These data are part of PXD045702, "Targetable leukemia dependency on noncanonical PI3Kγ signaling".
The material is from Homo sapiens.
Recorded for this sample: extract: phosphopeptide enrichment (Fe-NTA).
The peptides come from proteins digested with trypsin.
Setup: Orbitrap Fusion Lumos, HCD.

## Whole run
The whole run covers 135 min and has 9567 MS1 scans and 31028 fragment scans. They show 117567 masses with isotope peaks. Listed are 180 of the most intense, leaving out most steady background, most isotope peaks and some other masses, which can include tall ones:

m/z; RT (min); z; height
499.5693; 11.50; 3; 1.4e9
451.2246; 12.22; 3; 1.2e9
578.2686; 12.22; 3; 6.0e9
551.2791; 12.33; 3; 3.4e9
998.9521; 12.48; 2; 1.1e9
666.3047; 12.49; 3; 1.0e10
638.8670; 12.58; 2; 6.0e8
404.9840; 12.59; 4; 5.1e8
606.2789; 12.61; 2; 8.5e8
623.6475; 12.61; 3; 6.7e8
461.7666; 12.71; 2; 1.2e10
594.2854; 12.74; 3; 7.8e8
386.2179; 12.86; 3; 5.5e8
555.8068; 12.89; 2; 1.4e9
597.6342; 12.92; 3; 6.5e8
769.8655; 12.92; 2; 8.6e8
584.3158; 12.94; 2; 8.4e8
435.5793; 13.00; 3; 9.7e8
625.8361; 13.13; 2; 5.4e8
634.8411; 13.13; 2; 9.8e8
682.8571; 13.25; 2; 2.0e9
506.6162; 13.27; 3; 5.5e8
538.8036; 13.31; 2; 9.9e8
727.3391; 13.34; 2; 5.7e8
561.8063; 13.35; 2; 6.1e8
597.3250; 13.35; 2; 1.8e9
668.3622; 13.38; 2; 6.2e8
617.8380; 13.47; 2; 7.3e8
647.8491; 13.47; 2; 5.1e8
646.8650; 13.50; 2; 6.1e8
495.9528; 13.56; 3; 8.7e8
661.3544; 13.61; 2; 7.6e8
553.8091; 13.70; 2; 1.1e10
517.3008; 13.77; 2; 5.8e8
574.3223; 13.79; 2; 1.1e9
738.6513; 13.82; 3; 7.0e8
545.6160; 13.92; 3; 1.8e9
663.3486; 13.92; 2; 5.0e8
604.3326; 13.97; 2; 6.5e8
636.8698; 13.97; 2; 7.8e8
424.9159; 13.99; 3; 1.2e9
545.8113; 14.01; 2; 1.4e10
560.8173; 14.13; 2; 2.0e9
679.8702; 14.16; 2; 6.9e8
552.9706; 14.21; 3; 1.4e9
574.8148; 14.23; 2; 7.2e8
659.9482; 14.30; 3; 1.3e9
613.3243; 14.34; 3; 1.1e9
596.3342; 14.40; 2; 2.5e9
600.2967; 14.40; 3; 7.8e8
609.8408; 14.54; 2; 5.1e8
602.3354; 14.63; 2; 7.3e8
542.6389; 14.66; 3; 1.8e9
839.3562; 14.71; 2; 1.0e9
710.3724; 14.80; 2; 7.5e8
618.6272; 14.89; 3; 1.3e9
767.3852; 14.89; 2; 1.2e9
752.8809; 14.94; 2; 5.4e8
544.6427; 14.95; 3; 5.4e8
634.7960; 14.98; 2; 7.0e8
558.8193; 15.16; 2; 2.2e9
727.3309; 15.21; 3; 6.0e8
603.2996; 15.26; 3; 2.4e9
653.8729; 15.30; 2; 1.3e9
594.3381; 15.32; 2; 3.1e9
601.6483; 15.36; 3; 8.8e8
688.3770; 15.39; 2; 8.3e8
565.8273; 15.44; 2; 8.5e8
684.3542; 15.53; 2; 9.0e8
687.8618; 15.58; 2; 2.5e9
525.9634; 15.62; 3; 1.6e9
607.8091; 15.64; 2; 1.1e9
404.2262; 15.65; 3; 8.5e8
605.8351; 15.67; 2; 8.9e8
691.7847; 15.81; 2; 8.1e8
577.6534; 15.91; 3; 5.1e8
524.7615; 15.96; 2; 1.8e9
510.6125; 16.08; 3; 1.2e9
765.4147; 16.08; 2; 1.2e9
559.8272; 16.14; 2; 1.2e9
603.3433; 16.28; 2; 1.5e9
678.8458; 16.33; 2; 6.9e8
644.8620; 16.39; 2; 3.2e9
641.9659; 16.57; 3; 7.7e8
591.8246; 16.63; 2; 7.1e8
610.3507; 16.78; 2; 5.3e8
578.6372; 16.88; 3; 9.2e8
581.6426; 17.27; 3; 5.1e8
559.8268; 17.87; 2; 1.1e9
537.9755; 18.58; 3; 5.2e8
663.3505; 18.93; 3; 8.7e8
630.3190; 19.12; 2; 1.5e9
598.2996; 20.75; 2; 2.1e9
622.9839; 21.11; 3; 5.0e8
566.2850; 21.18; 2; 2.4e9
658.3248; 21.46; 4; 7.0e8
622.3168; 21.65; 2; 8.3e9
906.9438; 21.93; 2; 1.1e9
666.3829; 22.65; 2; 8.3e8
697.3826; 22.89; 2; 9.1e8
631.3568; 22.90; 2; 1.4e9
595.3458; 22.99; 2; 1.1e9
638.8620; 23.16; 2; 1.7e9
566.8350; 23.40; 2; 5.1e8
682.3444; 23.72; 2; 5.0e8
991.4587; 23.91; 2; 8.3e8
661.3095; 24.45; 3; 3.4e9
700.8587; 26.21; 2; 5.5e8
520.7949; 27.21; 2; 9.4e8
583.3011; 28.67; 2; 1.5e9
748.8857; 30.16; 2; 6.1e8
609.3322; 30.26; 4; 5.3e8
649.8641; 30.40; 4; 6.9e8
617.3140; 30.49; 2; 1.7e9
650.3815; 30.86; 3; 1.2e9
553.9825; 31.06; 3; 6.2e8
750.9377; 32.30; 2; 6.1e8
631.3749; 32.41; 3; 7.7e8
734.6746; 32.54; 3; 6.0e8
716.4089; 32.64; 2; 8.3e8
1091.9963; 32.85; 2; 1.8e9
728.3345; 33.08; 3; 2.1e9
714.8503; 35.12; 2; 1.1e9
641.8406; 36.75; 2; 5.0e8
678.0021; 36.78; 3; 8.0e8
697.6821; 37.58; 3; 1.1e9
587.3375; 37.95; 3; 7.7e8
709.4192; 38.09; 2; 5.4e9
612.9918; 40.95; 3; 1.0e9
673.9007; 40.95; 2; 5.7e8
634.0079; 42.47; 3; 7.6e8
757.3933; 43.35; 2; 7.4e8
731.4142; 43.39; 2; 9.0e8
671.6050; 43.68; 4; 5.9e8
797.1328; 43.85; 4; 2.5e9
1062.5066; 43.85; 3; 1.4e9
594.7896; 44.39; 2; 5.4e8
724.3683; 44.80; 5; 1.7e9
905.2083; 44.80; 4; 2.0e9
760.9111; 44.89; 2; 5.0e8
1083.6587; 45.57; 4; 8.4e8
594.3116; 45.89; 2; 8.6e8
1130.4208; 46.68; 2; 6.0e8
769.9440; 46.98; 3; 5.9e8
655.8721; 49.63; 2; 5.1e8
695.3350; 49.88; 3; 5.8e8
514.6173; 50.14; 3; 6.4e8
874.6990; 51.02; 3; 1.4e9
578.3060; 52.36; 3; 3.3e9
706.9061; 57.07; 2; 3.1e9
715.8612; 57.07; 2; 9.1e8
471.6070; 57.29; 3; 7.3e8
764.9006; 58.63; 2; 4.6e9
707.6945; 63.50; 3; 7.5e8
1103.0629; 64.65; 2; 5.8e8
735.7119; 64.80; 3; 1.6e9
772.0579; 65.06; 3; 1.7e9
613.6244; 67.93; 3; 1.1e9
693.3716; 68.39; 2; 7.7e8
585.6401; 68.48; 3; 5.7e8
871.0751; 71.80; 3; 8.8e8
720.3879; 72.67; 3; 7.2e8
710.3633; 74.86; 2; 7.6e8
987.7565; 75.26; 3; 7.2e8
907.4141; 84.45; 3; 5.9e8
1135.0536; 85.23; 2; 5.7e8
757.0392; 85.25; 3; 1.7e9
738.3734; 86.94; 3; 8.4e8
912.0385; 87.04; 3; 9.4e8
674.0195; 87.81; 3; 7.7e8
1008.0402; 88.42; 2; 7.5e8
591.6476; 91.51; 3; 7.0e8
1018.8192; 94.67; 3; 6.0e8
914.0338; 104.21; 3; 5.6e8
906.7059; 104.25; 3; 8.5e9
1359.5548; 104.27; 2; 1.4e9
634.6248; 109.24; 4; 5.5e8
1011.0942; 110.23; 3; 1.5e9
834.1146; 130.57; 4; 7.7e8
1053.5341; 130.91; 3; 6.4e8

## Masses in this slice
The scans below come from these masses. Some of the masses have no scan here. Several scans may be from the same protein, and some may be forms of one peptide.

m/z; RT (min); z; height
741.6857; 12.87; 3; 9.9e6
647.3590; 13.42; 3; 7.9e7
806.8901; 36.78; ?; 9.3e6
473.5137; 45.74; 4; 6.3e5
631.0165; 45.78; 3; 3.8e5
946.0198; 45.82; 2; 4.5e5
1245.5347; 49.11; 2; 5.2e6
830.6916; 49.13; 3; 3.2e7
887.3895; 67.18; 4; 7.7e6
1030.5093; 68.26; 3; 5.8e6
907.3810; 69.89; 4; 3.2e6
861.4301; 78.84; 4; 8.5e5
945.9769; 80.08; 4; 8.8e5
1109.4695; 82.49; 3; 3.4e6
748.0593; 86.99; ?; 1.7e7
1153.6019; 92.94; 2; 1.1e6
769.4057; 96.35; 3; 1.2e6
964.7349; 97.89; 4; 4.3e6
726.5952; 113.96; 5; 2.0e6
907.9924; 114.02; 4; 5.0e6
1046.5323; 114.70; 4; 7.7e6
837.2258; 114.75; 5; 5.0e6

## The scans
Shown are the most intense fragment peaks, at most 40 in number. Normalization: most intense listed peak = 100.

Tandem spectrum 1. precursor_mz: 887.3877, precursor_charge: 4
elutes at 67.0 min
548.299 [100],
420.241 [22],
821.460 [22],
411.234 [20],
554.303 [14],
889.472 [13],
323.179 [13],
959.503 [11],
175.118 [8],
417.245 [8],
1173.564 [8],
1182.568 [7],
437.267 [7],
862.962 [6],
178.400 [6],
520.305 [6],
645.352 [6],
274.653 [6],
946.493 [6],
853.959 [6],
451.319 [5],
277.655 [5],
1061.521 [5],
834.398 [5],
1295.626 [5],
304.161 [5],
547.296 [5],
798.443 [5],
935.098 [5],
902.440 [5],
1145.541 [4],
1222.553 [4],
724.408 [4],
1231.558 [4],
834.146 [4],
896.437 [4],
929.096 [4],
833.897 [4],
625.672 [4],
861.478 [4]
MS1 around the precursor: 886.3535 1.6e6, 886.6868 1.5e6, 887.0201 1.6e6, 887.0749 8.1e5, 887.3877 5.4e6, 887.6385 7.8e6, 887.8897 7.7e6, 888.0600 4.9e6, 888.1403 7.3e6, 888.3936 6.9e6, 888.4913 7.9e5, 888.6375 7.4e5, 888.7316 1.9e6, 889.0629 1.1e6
Fragment matches:
y1 +R	175.118
y2 +E	304.161
y3 +L	417.245
y4 +H	554.303
y4++	277.655
y6 +GI	724.408
y7 +P	821.460
y7++	411.234
b1 +[TMTpro]-D	420.241
b2 +Q	548.299
b3 +P	645.352
b5 +PF	889.472
b6 +G	946.493
b7 +D	1061.521
y12-H3PO4++	798.443
y13-H3PO4++	862.962
a2	520.305
a5	861.478
Best candidate: [TMTpro]-DQPPFGDS[Phospho]DDS[Phospho]VEADK[TMTpro]SS[Phospho]PGIHLER - 0.85; or [TMTpro]-DQPPFGDS[Phospho]DDS[Phospho]VEADK[TMTpro]S[Phospho]SPGIHLER - 0.10
These differ only in where the modification sits.

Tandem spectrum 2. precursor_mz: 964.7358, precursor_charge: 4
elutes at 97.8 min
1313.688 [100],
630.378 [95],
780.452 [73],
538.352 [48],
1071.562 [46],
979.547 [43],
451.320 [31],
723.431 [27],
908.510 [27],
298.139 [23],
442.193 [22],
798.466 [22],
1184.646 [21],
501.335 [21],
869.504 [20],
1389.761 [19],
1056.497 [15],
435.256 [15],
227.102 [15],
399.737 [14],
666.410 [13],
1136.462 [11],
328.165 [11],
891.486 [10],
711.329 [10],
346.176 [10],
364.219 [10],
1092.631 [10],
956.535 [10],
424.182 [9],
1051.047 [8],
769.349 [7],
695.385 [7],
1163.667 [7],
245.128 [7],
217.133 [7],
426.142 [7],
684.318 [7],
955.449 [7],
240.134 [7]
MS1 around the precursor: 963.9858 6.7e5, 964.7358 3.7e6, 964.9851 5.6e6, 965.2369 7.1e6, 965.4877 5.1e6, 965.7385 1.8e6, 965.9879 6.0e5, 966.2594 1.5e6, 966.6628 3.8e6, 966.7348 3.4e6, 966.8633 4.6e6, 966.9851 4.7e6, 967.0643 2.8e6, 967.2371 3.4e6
Fragment matches:
y1 +K[TMTpro]	451.320
y2 +S	538.352
y3 +Q	666.410
y4 +G	723.431
y5 +G	780.452
y6 +Q	908.510
y7 +A	979.547
y8 +I	1092.631
y9 +A	1163.667
y11 +PE	1389.761
y11++	695.385
b2 +[TMTpro]-PV	501.335
b3 +E	630.378
b5 +PA	798.466
b6 +A	869.504
b7 +S	956.535
b8 +D	1071.562
b9 +L	1184.646
b10 +E	1313.688
y6-NH3	891.486
y18-NH3++	1051.047
PF-CO internal	217.133
EP internal	227.102
PAA internal	240.134
PF internal	245.128
EPA internal	298.139
PFT[Phospho] internal	426.142
PTDQ internal	442.193
Best candidate: [TMTpro]-PVEPAASDLEPFT[Phospho]PTDQSVTPEAIAQGGQSK[TMTpro] - 0.45; or [TMTpro]-PVEPAASDLEPFTPTDQSVT[Phospho]PEAIAQGGQSK[TMTpro] - 0.20; or [TMTpro]-PVEPAASDLEPFTPTDQS[Phospho]VTPEAIAQGGQSK[TMTpro] - 0.20; or [TMTpro]-PVEPAASDLEPFTPT[Phospho]DQSVTPEAIAQGGQSK[TMTpro] - 0.10
These differ only in where the modification sits.

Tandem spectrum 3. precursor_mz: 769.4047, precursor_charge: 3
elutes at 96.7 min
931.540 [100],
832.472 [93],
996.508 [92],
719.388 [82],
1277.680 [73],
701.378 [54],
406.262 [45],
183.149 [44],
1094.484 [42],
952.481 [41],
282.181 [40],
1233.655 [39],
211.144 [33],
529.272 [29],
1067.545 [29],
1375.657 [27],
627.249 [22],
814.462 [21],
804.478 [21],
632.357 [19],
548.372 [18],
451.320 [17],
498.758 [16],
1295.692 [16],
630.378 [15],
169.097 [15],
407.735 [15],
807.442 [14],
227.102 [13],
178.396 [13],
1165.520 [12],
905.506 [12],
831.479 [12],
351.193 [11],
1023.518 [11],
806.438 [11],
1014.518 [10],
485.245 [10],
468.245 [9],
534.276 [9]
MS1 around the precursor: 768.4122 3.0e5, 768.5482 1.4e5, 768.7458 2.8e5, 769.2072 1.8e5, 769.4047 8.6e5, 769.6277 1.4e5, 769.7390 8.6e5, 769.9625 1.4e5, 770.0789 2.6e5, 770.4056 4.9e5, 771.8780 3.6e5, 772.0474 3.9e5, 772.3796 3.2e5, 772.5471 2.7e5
Fragment matches:
y5	627.249
y9	1094.484
y10 +A	1165.520
y12 +PI	1375.657
b1 +[TMTpro]-T	406.262
b3 +PE	632.357
b4 +S	719.388
b5 +I	832.472
b6 +V	931.540
y5-H3PO4	529.272
y9-H3PO4	996.508
y9-H3PO4++	498.758
y10-H3PO4	1067.545
y10-H3PO4++	534.276
y12-H3PO4	1277.680
b4-H2O	701.378
b5-H2O	814.462
a5	804.478
AP internal	169.097
PI-CO internal	183.149
PI internal	211.144
PE internal	227.102
PIA internal	282.181
PELQ internal	468.245
Best candidate: [TMTpro]-TPESIVPIAPELQPSTS[Phospho]R - 0.45; or [TMTpro]-TPESIVPIAPELQPS[Phospho]TSR - 0.25; or [TMTpro]-TPESIVPIAPELQPST[Phospho]SR - 0.15
These differ only in where the modification sits.

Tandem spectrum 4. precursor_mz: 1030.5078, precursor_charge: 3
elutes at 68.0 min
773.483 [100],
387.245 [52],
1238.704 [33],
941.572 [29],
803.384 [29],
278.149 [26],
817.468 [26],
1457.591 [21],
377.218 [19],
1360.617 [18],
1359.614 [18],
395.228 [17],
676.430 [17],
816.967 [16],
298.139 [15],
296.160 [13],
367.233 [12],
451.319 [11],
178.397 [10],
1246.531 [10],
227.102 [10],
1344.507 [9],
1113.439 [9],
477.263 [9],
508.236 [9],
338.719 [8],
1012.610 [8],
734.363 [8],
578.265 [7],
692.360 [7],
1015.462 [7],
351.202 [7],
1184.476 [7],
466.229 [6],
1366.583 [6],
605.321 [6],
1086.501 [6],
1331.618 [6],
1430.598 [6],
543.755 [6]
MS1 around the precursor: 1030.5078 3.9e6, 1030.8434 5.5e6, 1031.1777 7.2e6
Fragment matches:
y1 +K[TMTpro]	451.319
y3 +PQ	676.430
y3++	338.719
y4 +P	773.483
y4++	387.245
y6 +PA	941.572
y7 +A	1012.610
y9 +PE	1238.704
y13++	816.967
b2 +[TMTpro]-GD	477.263
b3 +Q	605.321
b4 +E	734.363
b7 +S[Phospho]PD	1113.439
b8 +A	1184.476
b9 +C[Carbamidomethyl]	1344.507
b10 +L	1457.591
b5-H3PO4	803.384
b7-H3PO4	1015.462
b8-H3PO4	1086.501
b9-H3PO4	1246.531
b10-H3PO4	1359.614
PE internal	227.102
PPT-H2O internal	278.149
PPT internal	296.160
PEA internal	298.139
PPTV internal	395.228
PEAPA internal	466.229
y13++ iso1	817.468
b10-H3PO4 iso1	1360.617
Best candidate: [TMTpro]-GDQES[Phospho]PDAC[Carbamidomethyl]LPPTVPEAPAPPQK[TMTpro] - 0.99

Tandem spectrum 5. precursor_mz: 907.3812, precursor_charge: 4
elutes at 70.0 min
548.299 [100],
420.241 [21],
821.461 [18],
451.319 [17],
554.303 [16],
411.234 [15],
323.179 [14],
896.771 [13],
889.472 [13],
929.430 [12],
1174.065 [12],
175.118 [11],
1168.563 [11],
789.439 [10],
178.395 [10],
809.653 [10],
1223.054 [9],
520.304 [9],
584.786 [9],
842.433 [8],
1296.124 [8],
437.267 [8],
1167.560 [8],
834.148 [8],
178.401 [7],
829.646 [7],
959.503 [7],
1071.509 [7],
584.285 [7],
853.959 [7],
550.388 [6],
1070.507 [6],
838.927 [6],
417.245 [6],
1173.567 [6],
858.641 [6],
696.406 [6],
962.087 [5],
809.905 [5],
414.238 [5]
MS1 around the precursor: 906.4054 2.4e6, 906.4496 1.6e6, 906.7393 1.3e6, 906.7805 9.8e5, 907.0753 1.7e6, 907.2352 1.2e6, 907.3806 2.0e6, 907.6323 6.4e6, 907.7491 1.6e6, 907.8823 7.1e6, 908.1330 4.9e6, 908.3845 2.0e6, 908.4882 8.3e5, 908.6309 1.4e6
Relative to scan 1, this peptide measures about 79.97 Da heavier. The peaks in common include that scan's b1, b2, b5, y1, y3, y4, y7 and y7++.
Fragment matches:
y1 +R	175.118
y3 +LE	417.245
y4 +H	554.303
y7 +PGI	821.461
y7++	411.234
b1 +[TMTpro]-D	420.241
b2 +Q	548.299
b5 +PPF	889.472
a2	520.304
Best candidate: [TMTpro]-DQPPFGDS[Phospho]DDS[Phospho]VEADK[TMTpro]S[Phospho]S[Phospho]PGIHLER - 0.80; or something unlisted - 0.20

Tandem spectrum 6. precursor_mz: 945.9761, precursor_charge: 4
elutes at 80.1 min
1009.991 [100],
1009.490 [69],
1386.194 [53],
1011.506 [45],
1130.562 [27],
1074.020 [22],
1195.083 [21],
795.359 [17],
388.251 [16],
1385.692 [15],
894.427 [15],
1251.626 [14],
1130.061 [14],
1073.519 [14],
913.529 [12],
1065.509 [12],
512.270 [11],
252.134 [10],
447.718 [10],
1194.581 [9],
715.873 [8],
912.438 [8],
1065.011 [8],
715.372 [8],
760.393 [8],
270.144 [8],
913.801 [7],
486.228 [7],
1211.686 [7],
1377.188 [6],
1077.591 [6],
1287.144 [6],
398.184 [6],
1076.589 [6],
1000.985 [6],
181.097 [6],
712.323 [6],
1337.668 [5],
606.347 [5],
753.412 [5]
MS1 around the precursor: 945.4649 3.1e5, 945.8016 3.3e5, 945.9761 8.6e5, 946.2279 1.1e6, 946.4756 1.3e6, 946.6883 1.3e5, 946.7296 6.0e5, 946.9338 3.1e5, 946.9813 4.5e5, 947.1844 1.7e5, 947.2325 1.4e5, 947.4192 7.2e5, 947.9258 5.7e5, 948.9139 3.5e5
Fragment matches:
y7	760.393
y13++	715.372
y19++	1009.490
y20++ +Q	1073.519
y21++ +L	1130.061
y22++ +E	1194.581
y26++	1385.692
b1 +[TMTpro]-T[Phospho]	486.228
b3 +PE	712.323
b5 +TV	912.438
b6 +V	1011.506
y19-NH3++	1000.985
y20-NH3++	1065.011
y26-NH3++	1377.188
b4-H2O	795.359
b5-H2O	894.427
b6-H3PO4	913.529
PTA-H2O internal	252.134
PTA internal	270.144
PTALE internal	512.270
y13++ iso1	715.873
y19++ iso1	1009.991
y20-NH3++ iso1	1065.509
y20++ iso1	1074.020
y21++ iso1	1130.562
y22++ iso1	1195.083
Best candidate: [TMTpro]-T[Phospho]PETVVPTALELQPSTSTDRPVTSEPTSQATR - 0.90

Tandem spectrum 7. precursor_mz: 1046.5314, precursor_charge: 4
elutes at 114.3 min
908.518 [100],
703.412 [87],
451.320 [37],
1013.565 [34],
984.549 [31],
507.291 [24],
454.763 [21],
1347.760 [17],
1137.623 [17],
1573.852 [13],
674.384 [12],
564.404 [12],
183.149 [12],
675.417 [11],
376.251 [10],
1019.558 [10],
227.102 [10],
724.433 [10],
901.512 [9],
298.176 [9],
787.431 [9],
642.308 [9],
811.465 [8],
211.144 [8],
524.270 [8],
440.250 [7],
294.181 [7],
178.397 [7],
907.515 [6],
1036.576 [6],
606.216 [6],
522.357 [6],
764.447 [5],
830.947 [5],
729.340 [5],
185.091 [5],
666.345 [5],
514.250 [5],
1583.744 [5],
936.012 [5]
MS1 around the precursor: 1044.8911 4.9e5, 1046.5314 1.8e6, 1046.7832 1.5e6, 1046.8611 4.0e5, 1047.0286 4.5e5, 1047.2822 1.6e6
Fragment matches:
y1 +K[TMTpro]	451.320
y2 +I	564.404
y3 +C[Carbamidomethyl]	724.433
y4 +S	811.465
y5 +P	908.518
y5++	454.763
y6 +Q	1036.576
y7 +T	1137.623
y9 +PI	1347.760
y9++	674.384
y11 +PE	1573.852
y11++	787.431
y12++ +S	830.947
y14++ +PI	936.012
b1 +[TMTpro]-A	376.251
b2 +M	507.291
b4 +PV	703.412
b6 +PT	901.512
b11	1583.744
y6-NH3	1019.558
b7-H3PO4	984.549
a4	675.417
PI-CO internal	183.149
SP internal	185.091
PI internal	211.144
PE internal	227.102
PVP internal	294.181
VPT internal	298.176
PITQ internal	440.250
PVTTD internal	514.250
PISPE internal	524.270
PTT[Phospho]PE internal	606.216
PVTTDQ internal	642.308
PEPITQ internal	666.345
Best candidate: [TMTpro]-AMPVPTT[Phospho]PEFQSPVTTDQPISPEPITQPSC[Carbamidomethyl]IK[TMTpro] via the M+1 peak - 0.80; or [TMTpro]-AMPVPTTPEFQS[Phospho]PVTTDQPISPEPITQPSC[Carbamidomethyl]IK[TMTpro] via the M+1 peak - 0.10
These differ only in where the modification sits.

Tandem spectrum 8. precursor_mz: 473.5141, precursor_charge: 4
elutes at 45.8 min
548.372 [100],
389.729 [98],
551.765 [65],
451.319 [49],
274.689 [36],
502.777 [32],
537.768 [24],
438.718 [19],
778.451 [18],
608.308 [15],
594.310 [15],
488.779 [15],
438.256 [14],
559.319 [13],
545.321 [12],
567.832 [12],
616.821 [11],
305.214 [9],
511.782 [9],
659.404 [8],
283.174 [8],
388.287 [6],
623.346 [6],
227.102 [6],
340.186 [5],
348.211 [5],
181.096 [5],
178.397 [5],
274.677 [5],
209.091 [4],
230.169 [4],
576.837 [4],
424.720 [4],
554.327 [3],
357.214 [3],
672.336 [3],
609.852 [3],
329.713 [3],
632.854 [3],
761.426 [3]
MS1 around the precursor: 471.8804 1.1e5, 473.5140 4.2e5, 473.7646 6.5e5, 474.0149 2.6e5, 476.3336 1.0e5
Fragment matches:
y1 +K[TMTpro]	451.319
y2 +P	548.372
y2++	274.689
b2++ +[TMTpro]-SR	274.677
b3++ +F	348.211
b4++ +T[Phospho]	438.718
b6++ +PE	551.765
b7++ +L	608.308
b8++ +Q	672.336
y3-NH3	659.404
b4-H3PO4	778.451
b4-H3PO4++	389.729
b5-H3PO4++	438.256
b6-H3PO4++	502.777
b7-H3PO4++	559.319
b8-H3PO4++	623.346
PE-H2O internal	209.091
PE internal	227.102
PEL internal	340.186
cleaved tag	305.214
Best candidate: [TMTpro]-SRFT[Phospho]PELQPK[TMTpro] - 0.98

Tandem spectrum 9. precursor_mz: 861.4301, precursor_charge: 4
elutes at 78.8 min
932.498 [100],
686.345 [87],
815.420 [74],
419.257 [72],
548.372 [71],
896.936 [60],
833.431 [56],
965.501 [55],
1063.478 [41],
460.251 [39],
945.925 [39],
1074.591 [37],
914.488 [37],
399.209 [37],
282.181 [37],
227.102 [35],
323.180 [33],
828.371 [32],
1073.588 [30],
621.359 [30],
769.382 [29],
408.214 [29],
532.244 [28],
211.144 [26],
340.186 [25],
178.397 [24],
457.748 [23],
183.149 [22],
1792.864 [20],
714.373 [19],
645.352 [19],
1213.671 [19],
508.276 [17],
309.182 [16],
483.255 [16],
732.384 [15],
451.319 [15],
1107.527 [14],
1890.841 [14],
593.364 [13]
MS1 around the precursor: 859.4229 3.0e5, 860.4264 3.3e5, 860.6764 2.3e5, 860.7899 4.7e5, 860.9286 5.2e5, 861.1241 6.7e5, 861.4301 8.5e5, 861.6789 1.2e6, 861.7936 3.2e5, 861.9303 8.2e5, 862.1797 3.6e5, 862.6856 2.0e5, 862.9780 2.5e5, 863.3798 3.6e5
Fragment matches:
y4	460.251
y6 +PE	686.345
y9 +PVT[Phospho]	1063.478
y9++	532.244
y17	1890.841
y17++	945.925
b1 +[TMTpro]-N	419.257
b3 +PE	645.352
b4 +S	732.384
b5 +T	833.431
b6 +V	932.498
b9 +PIA	1213.671
y7-H3PO4	769.382
y9-H3PO4	965.501
y9-H3PO4++	483.255
y17-H3PO4	1792.864
y17-H3PO4++	896.936
b4-H2O	714.373
b5-H2O	815.420
b6-H2O	914.488
PI-CO internal	183.149
PI internal	211.144
PE internal	227.102
PIA internal	282.181
PEL internal	340.186
PIAPE internal	508.276
PIAPEL internal	621.359
Best candidate: [TMTpro]-NPESTVPIAPELPPSTSTEQPVT[Phospho]PEPTSR - 0.90

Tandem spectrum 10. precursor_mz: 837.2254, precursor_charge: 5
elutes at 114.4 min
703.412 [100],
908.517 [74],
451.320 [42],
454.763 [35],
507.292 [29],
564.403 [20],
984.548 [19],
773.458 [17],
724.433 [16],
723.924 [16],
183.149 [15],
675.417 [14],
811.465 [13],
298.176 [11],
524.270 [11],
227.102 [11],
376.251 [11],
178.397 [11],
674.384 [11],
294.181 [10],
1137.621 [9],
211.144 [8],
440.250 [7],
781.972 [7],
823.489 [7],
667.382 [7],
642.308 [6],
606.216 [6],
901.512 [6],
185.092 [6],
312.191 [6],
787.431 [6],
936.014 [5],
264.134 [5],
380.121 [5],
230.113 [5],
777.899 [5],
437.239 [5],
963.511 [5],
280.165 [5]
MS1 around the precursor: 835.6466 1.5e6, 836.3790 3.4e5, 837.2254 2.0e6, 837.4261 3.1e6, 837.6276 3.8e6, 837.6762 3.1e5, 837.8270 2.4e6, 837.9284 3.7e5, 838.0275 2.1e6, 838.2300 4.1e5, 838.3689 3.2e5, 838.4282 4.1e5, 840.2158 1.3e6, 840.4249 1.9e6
Fragment matches:
y1 +K[TMTpro]	451.320
y2 +I	564.403
y3 +C[Carbamidomethyl]	724.433
y4 +S	811.465
y5 +P	908.517
y5++	454.763
y7 +TQ	1137.621
y9++ +PI	674.384
y11++ +PE	787.431
y14++ +PIS	936.014
b1 +[TMTpro]-A	376.251
b2 +M	507.292
b4 +PV	703.412
b6 +PT	901.512
b7-H3PO4	984.548
a4	675.417
PI-CO internal	183.149
SP internal	185.092
PI internal	211.144
PE internal	227.102
TQ internal	230.113
VPT-H2O internal	280.165
PVP internal	294.181
VPT internal	298.176
PIT internal	312.191
PTT[Phospho] internal	380.121
PEPI internal	437.239
PITQ internal	440.250
PISPE internal	524.270
PTT[Phospho]PE internal	606.216
PVTTDQ internal	642.308
Best candidate: [TMTpro]-AMPVPTT[Phospho]PEFQSPVTTDQPISPEPITQPSC[Carbamidomethyl]IK[TMTpro] - 0.50; or [TMTpro]-AMPVPTTPEFQS[Phospho]PVTTDQPISPEPITQPSC[Carbamidomethyl]IK[TMTpro] - 0.30; or something unlisted - 0.20
These differ only in where the modification sits.

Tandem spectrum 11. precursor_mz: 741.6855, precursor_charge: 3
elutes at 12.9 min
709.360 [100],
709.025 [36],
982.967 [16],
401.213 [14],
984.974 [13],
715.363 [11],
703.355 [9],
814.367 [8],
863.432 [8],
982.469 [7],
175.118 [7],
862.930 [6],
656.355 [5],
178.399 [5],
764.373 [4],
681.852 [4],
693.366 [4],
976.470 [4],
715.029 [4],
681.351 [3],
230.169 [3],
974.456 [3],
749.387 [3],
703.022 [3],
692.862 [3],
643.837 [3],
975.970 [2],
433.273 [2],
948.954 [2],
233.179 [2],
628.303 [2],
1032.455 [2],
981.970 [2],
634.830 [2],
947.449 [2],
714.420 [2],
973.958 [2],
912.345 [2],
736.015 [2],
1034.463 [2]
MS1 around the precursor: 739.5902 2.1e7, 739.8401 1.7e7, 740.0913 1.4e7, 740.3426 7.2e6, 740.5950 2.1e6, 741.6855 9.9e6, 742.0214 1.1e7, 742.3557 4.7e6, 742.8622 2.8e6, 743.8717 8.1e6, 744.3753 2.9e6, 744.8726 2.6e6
Fragment matches:
y1 +R	175.118
y3 +PE	401.213
y8	912.345
b1 +[TMTpro]-Q	433.273
b4 +ESD	764.373
b6++ +K[TMTpro]N[Deamidated]	656.355
b8++ +GE	749.387
y6-H3PO4	628.303
y8-H3PO4	814.367
y10-H3PO4++	681.351
b11-H3PO4++	862.930
precursor-H3PO4+++	709.025
precursor-NH3+++	736.015
y10-H3PO4++ iso1	681.852
b11-H3PO4++ iso1	863.432
Best candidate: [TMTpro]-QESDK[TMTpro]N[Deamidated]GES[Phospho]ASPER - 0.75; or something unlisted - 0.25

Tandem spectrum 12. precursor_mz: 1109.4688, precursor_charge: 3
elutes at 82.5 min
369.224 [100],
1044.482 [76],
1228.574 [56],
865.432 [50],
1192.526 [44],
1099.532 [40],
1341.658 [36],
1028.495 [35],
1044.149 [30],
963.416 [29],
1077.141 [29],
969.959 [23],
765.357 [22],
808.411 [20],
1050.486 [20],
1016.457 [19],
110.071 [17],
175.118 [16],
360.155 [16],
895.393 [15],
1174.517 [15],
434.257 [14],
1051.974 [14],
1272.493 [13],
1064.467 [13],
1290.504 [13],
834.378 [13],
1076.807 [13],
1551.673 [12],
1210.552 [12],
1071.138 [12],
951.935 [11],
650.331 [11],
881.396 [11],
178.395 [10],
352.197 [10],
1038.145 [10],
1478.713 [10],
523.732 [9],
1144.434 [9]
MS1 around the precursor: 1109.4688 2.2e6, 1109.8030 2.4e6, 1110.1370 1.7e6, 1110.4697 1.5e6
Fragment matches:
y1 +R	175.118
y3 +PP	369.224
y8	963.416
b1 +[TMTpro]-E	434.257
b3 +SE	650.331
b4 +D	765.357
b8	1290.504
y3-NH3	352.197
y7-H3PO4	808.411
y8-H3PO4	865.432
y9-H3PO4	1028.495
y10-H3PO4	1099.532
y11-H3PO4	1228.574
y12-H3PO4	1341.658
y13-H3PO4	1478.713
y17-H3PO4++	969.959
b5-H3PO4	834.378
b7-H3PO4	1064.467
b7-H2O	1144.434
b8-H3PO4	1192.526
b8-H2O	1272.493
b11-H3PO4	1551.673
b13-H3PO4++	895.393
b14-H3PO4++	951.935
b15-H3PO4++	1016.457
b16-H3PO4++	1051.974
b19-H3PO4++	1210.552
precursor-H3PO4+++	1076.807
PFD internal	360.155
imm. H	110.071
precursor-H3PO4+++ iso1	1077.141
Best candidate: [TMTpro]-ESEDS[Phospho]ETQPFDTHLEAYGPC[Carbamidomethyl]LS[Phospho]PPR - 0.95

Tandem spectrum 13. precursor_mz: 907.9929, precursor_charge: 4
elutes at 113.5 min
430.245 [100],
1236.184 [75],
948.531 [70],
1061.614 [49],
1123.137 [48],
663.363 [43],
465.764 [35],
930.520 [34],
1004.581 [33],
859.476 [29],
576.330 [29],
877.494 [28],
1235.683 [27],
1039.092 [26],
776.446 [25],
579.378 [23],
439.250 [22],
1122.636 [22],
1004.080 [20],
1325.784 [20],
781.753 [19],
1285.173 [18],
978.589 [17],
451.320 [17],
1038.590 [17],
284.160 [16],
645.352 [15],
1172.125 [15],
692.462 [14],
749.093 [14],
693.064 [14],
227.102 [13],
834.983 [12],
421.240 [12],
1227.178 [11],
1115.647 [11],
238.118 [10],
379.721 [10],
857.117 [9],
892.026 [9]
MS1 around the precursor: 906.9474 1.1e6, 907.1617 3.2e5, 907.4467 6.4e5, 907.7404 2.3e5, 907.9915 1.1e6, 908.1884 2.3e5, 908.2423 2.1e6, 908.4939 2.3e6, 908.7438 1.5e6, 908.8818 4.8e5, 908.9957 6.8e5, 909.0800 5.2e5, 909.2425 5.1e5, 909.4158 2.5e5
Fragment matches:
y1 +K[TMTpro]	451.320
y2 +Q	579.378
y3 +I	692.462
y6 +ASQ	978.589
y7 +H	1115.647
y9 +PI	1325.784
y12++ +LET	834.983
y15++ +PQL	1004.080
b3 +[TMTpro]-AAE	576.330
b4 +S	663.363
b5 +L	776.446
b6 +T	877.494
b7 +A	948.531
b8 +I	1061.614
y16-H3PO4++	1038.590
y18-H3PO4++	1122.636
y20-H3PO4++	1235.683
b4-H2O	645.352
b6-H2O	859.476
b7-H2O	930.520
PE internal	227.102
y15++ iso1	1004.581
y16-H3PO4++ iso1	1039.092
y18-H3PO4++ iso1	1123.137
y20-H3PO4++ iso1	1236.184
Best candidate: [TMTpro]-AAESLTAIPEPAS[Phospho]PQLLETPIHASQIQK[TMTpro] - 0.98

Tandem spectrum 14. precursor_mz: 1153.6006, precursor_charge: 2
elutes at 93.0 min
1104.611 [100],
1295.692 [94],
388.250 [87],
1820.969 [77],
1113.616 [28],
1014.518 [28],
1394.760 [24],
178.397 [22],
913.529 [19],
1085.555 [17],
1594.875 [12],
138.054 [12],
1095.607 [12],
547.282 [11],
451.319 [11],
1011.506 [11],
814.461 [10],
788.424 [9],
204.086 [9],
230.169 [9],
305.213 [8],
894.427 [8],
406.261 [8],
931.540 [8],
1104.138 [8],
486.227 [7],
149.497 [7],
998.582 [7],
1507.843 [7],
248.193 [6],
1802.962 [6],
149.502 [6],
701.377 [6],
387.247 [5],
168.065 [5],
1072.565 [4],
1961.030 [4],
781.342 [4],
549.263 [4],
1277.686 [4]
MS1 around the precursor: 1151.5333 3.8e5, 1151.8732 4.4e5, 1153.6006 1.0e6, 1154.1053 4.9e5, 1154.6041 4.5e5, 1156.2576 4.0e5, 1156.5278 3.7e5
Fragment matches:
y5	547.282
y7 +LQ	788.424
y9 +PE	1014.518
y10 +A	1085.555
y12 +PI	1295.692
y13 +V	1394.760
y14 +I	1507.843
y15 +S	1594.875
y17 +PE	1820.969
b1 +[TMTpro]-T[Phospho]	486.227
b6	1011.506
y12-H2O	1277.686
y17-H2O	1802.962
b4-H3PO4	701.377
b4-H2O	781.342
b5-H3PO4	814.461
b5-H2O	894.427
b6-H3PO4	913.529
precursor-H3PO4++	1104.611
cleaved tag	305.213
Best candidate: [TMTpro]-T[Phospho]PESIVPIAPELQPSTSR - 0.99

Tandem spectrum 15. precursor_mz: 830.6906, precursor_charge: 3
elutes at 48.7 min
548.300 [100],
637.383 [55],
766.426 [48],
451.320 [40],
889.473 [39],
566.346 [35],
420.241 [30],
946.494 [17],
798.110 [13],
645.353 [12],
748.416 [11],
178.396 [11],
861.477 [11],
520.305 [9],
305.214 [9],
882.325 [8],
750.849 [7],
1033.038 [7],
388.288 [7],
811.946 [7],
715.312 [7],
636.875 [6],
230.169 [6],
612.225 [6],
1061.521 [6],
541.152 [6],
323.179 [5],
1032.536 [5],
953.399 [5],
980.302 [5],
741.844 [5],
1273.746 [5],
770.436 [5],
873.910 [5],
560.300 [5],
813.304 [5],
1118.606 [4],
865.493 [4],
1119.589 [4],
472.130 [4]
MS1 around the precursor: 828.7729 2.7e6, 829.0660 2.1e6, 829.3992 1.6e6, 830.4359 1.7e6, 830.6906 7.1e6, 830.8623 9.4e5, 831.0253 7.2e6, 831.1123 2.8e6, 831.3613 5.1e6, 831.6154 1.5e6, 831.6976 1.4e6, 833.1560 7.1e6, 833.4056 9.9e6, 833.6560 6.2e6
Against scan 1, this peptide measures about 1056.47 Da lighter. Shared peaks include scan 1's b1, b2, b3, b5, b6 and b7.
Fragment matches:
y1 +K[TMTpro]	451.320
y2 +D	566.346
y3 +A	637.383
y4 +E	766.426
y5 +V	865.493
b1 +[TMTpro]-D	420.241
b2 +Q	548.300
b3 +P	645.353
b5 +PF	889.473
b6 +G	946.494
b7 +D	1061.521
y4-H2O	748.416
a2	520.305
a5	861.477
cleaved tag	305.214
Best candidate: [TMTpro]-DQPPFGDS[Phospho]DDS[Phospho]VEADK[TMTpro] - 0.99

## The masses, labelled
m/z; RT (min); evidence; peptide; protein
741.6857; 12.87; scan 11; [TMTpro]-QESDK[TMTpro]N[Deamidated]GES[Phospho]ASPER (uncertain); MDC1, if the peptide is right
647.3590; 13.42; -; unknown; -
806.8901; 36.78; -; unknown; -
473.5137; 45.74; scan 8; [TMTpro]-SRFT[Phospho]PELQPK[TMTpro]; MDC1
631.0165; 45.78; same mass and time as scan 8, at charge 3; [TMTpro]-SRFT[Phospho]PELQPK[TMTpro]; MDC1
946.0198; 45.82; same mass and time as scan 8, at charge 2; [TMTpro]-SRFT[Phospho]PELQPK[TMTpro]; MDC1
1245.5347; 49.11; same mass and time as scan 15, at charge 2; [TMTpro]-DQPPFGDS[Phospho]DDS[Phospho]VEADK[TMTpro]; MDC1
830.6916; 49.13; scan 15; [TMTpro]-DQPPFGDS[Phospho]DDS[Phospho]VEADK[TMTpro]; MDC1
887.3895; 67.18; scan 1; [TMTpro]-DQPPFGDS[Phospho]DDS[Phospho]VEADK[TMTpro]SS[Phospho]PGIHLER (site uncertain); MDC1
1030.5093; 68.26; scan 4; [TMTpro]-GDQES[Phospho]PDAC[Carbamidomethyl]LPPTVPEAPAPPQK[TMTpro]; MDC1
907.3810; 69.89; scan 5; [TMTpro]-DQPPFGDS[Phospho]DDS[Phospho]VEADK[TMTpro]S[Phospho]S[Phospho]PGIHLER (uncertain); MDC1, if the peptide is right
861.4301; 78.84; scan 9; [TMTpro]-NPESTVPIAPELPPSTSTEQPVT[Phospho]PEPTSR; MDC1
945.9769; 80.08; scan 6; [TMTpro]-T[Phospho]PETVVPTALELQPSTSTDRPVTSEPTSQATR; MDC1
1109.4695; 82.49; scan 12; [TMTpro]-ESEDS[Phospho]ETQPFDTHLEAYGPC[Carbamidomethyl]LS[Phospho]PPR; MDC1
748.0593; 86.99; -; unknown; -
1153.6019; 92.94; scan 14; [TMTpro]-T[Phospho]PESIVPIAPELQPSTSR; MDC1
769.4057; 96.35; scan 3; [TMTpro]-TPESIVPIAPELQPSTS[Phospho]R (site uncertain); MDC1
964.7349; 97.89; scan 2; [TMTpro]-PVEPAASDLEPFT[Phospho]PTDQSVTPEAIAQGGQSK[TMTpro] (site uncertain); MDC1
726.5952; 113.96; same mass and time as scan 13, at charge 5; [TMTpro]-AAESLTAIPEPAS[Phospho]PQLLETPIHASQIQK[TMTpro]; MDC1
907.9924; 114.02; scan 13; [TMTpro]-AAESLTAIPEPAS[Phospho]PQLLETPIHASQIQK[TMTpro]; MDC1
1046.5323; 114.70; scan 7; [TMTpro]-AMPVPTT[Phospho]PEFQSPVTTDQPISPEPITQPSC[Carbamidomethyl]IK[TMTpro] via the M+1 peak (site uncertain); MDC1
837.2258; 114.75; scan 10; [TMTpro]-AMPVPTT[Phospho]PEFQSPVTTDQPISPEPITQPSC[Carbamidomethyl]IK[TMTpro] (uncertain); MDC1, if the peptide is right

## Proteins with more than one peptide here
- Scans 1, 2, 3, 4, 6, 7, 8, 9, 12, 13, 14 and 15: 11 peptides of Mediator of DNA damage checkpoint protein 1 (MDC1, Q14676). These scans cover residues 488-512, 759-783, 1029-1051, 1198-1229, 1362-1390, 1567-1584, 1652-1682, 1691-1722, 1763-1790 and 1797-1806 of its 2089 residues. Scans 5, 10 and 11 may belong here too.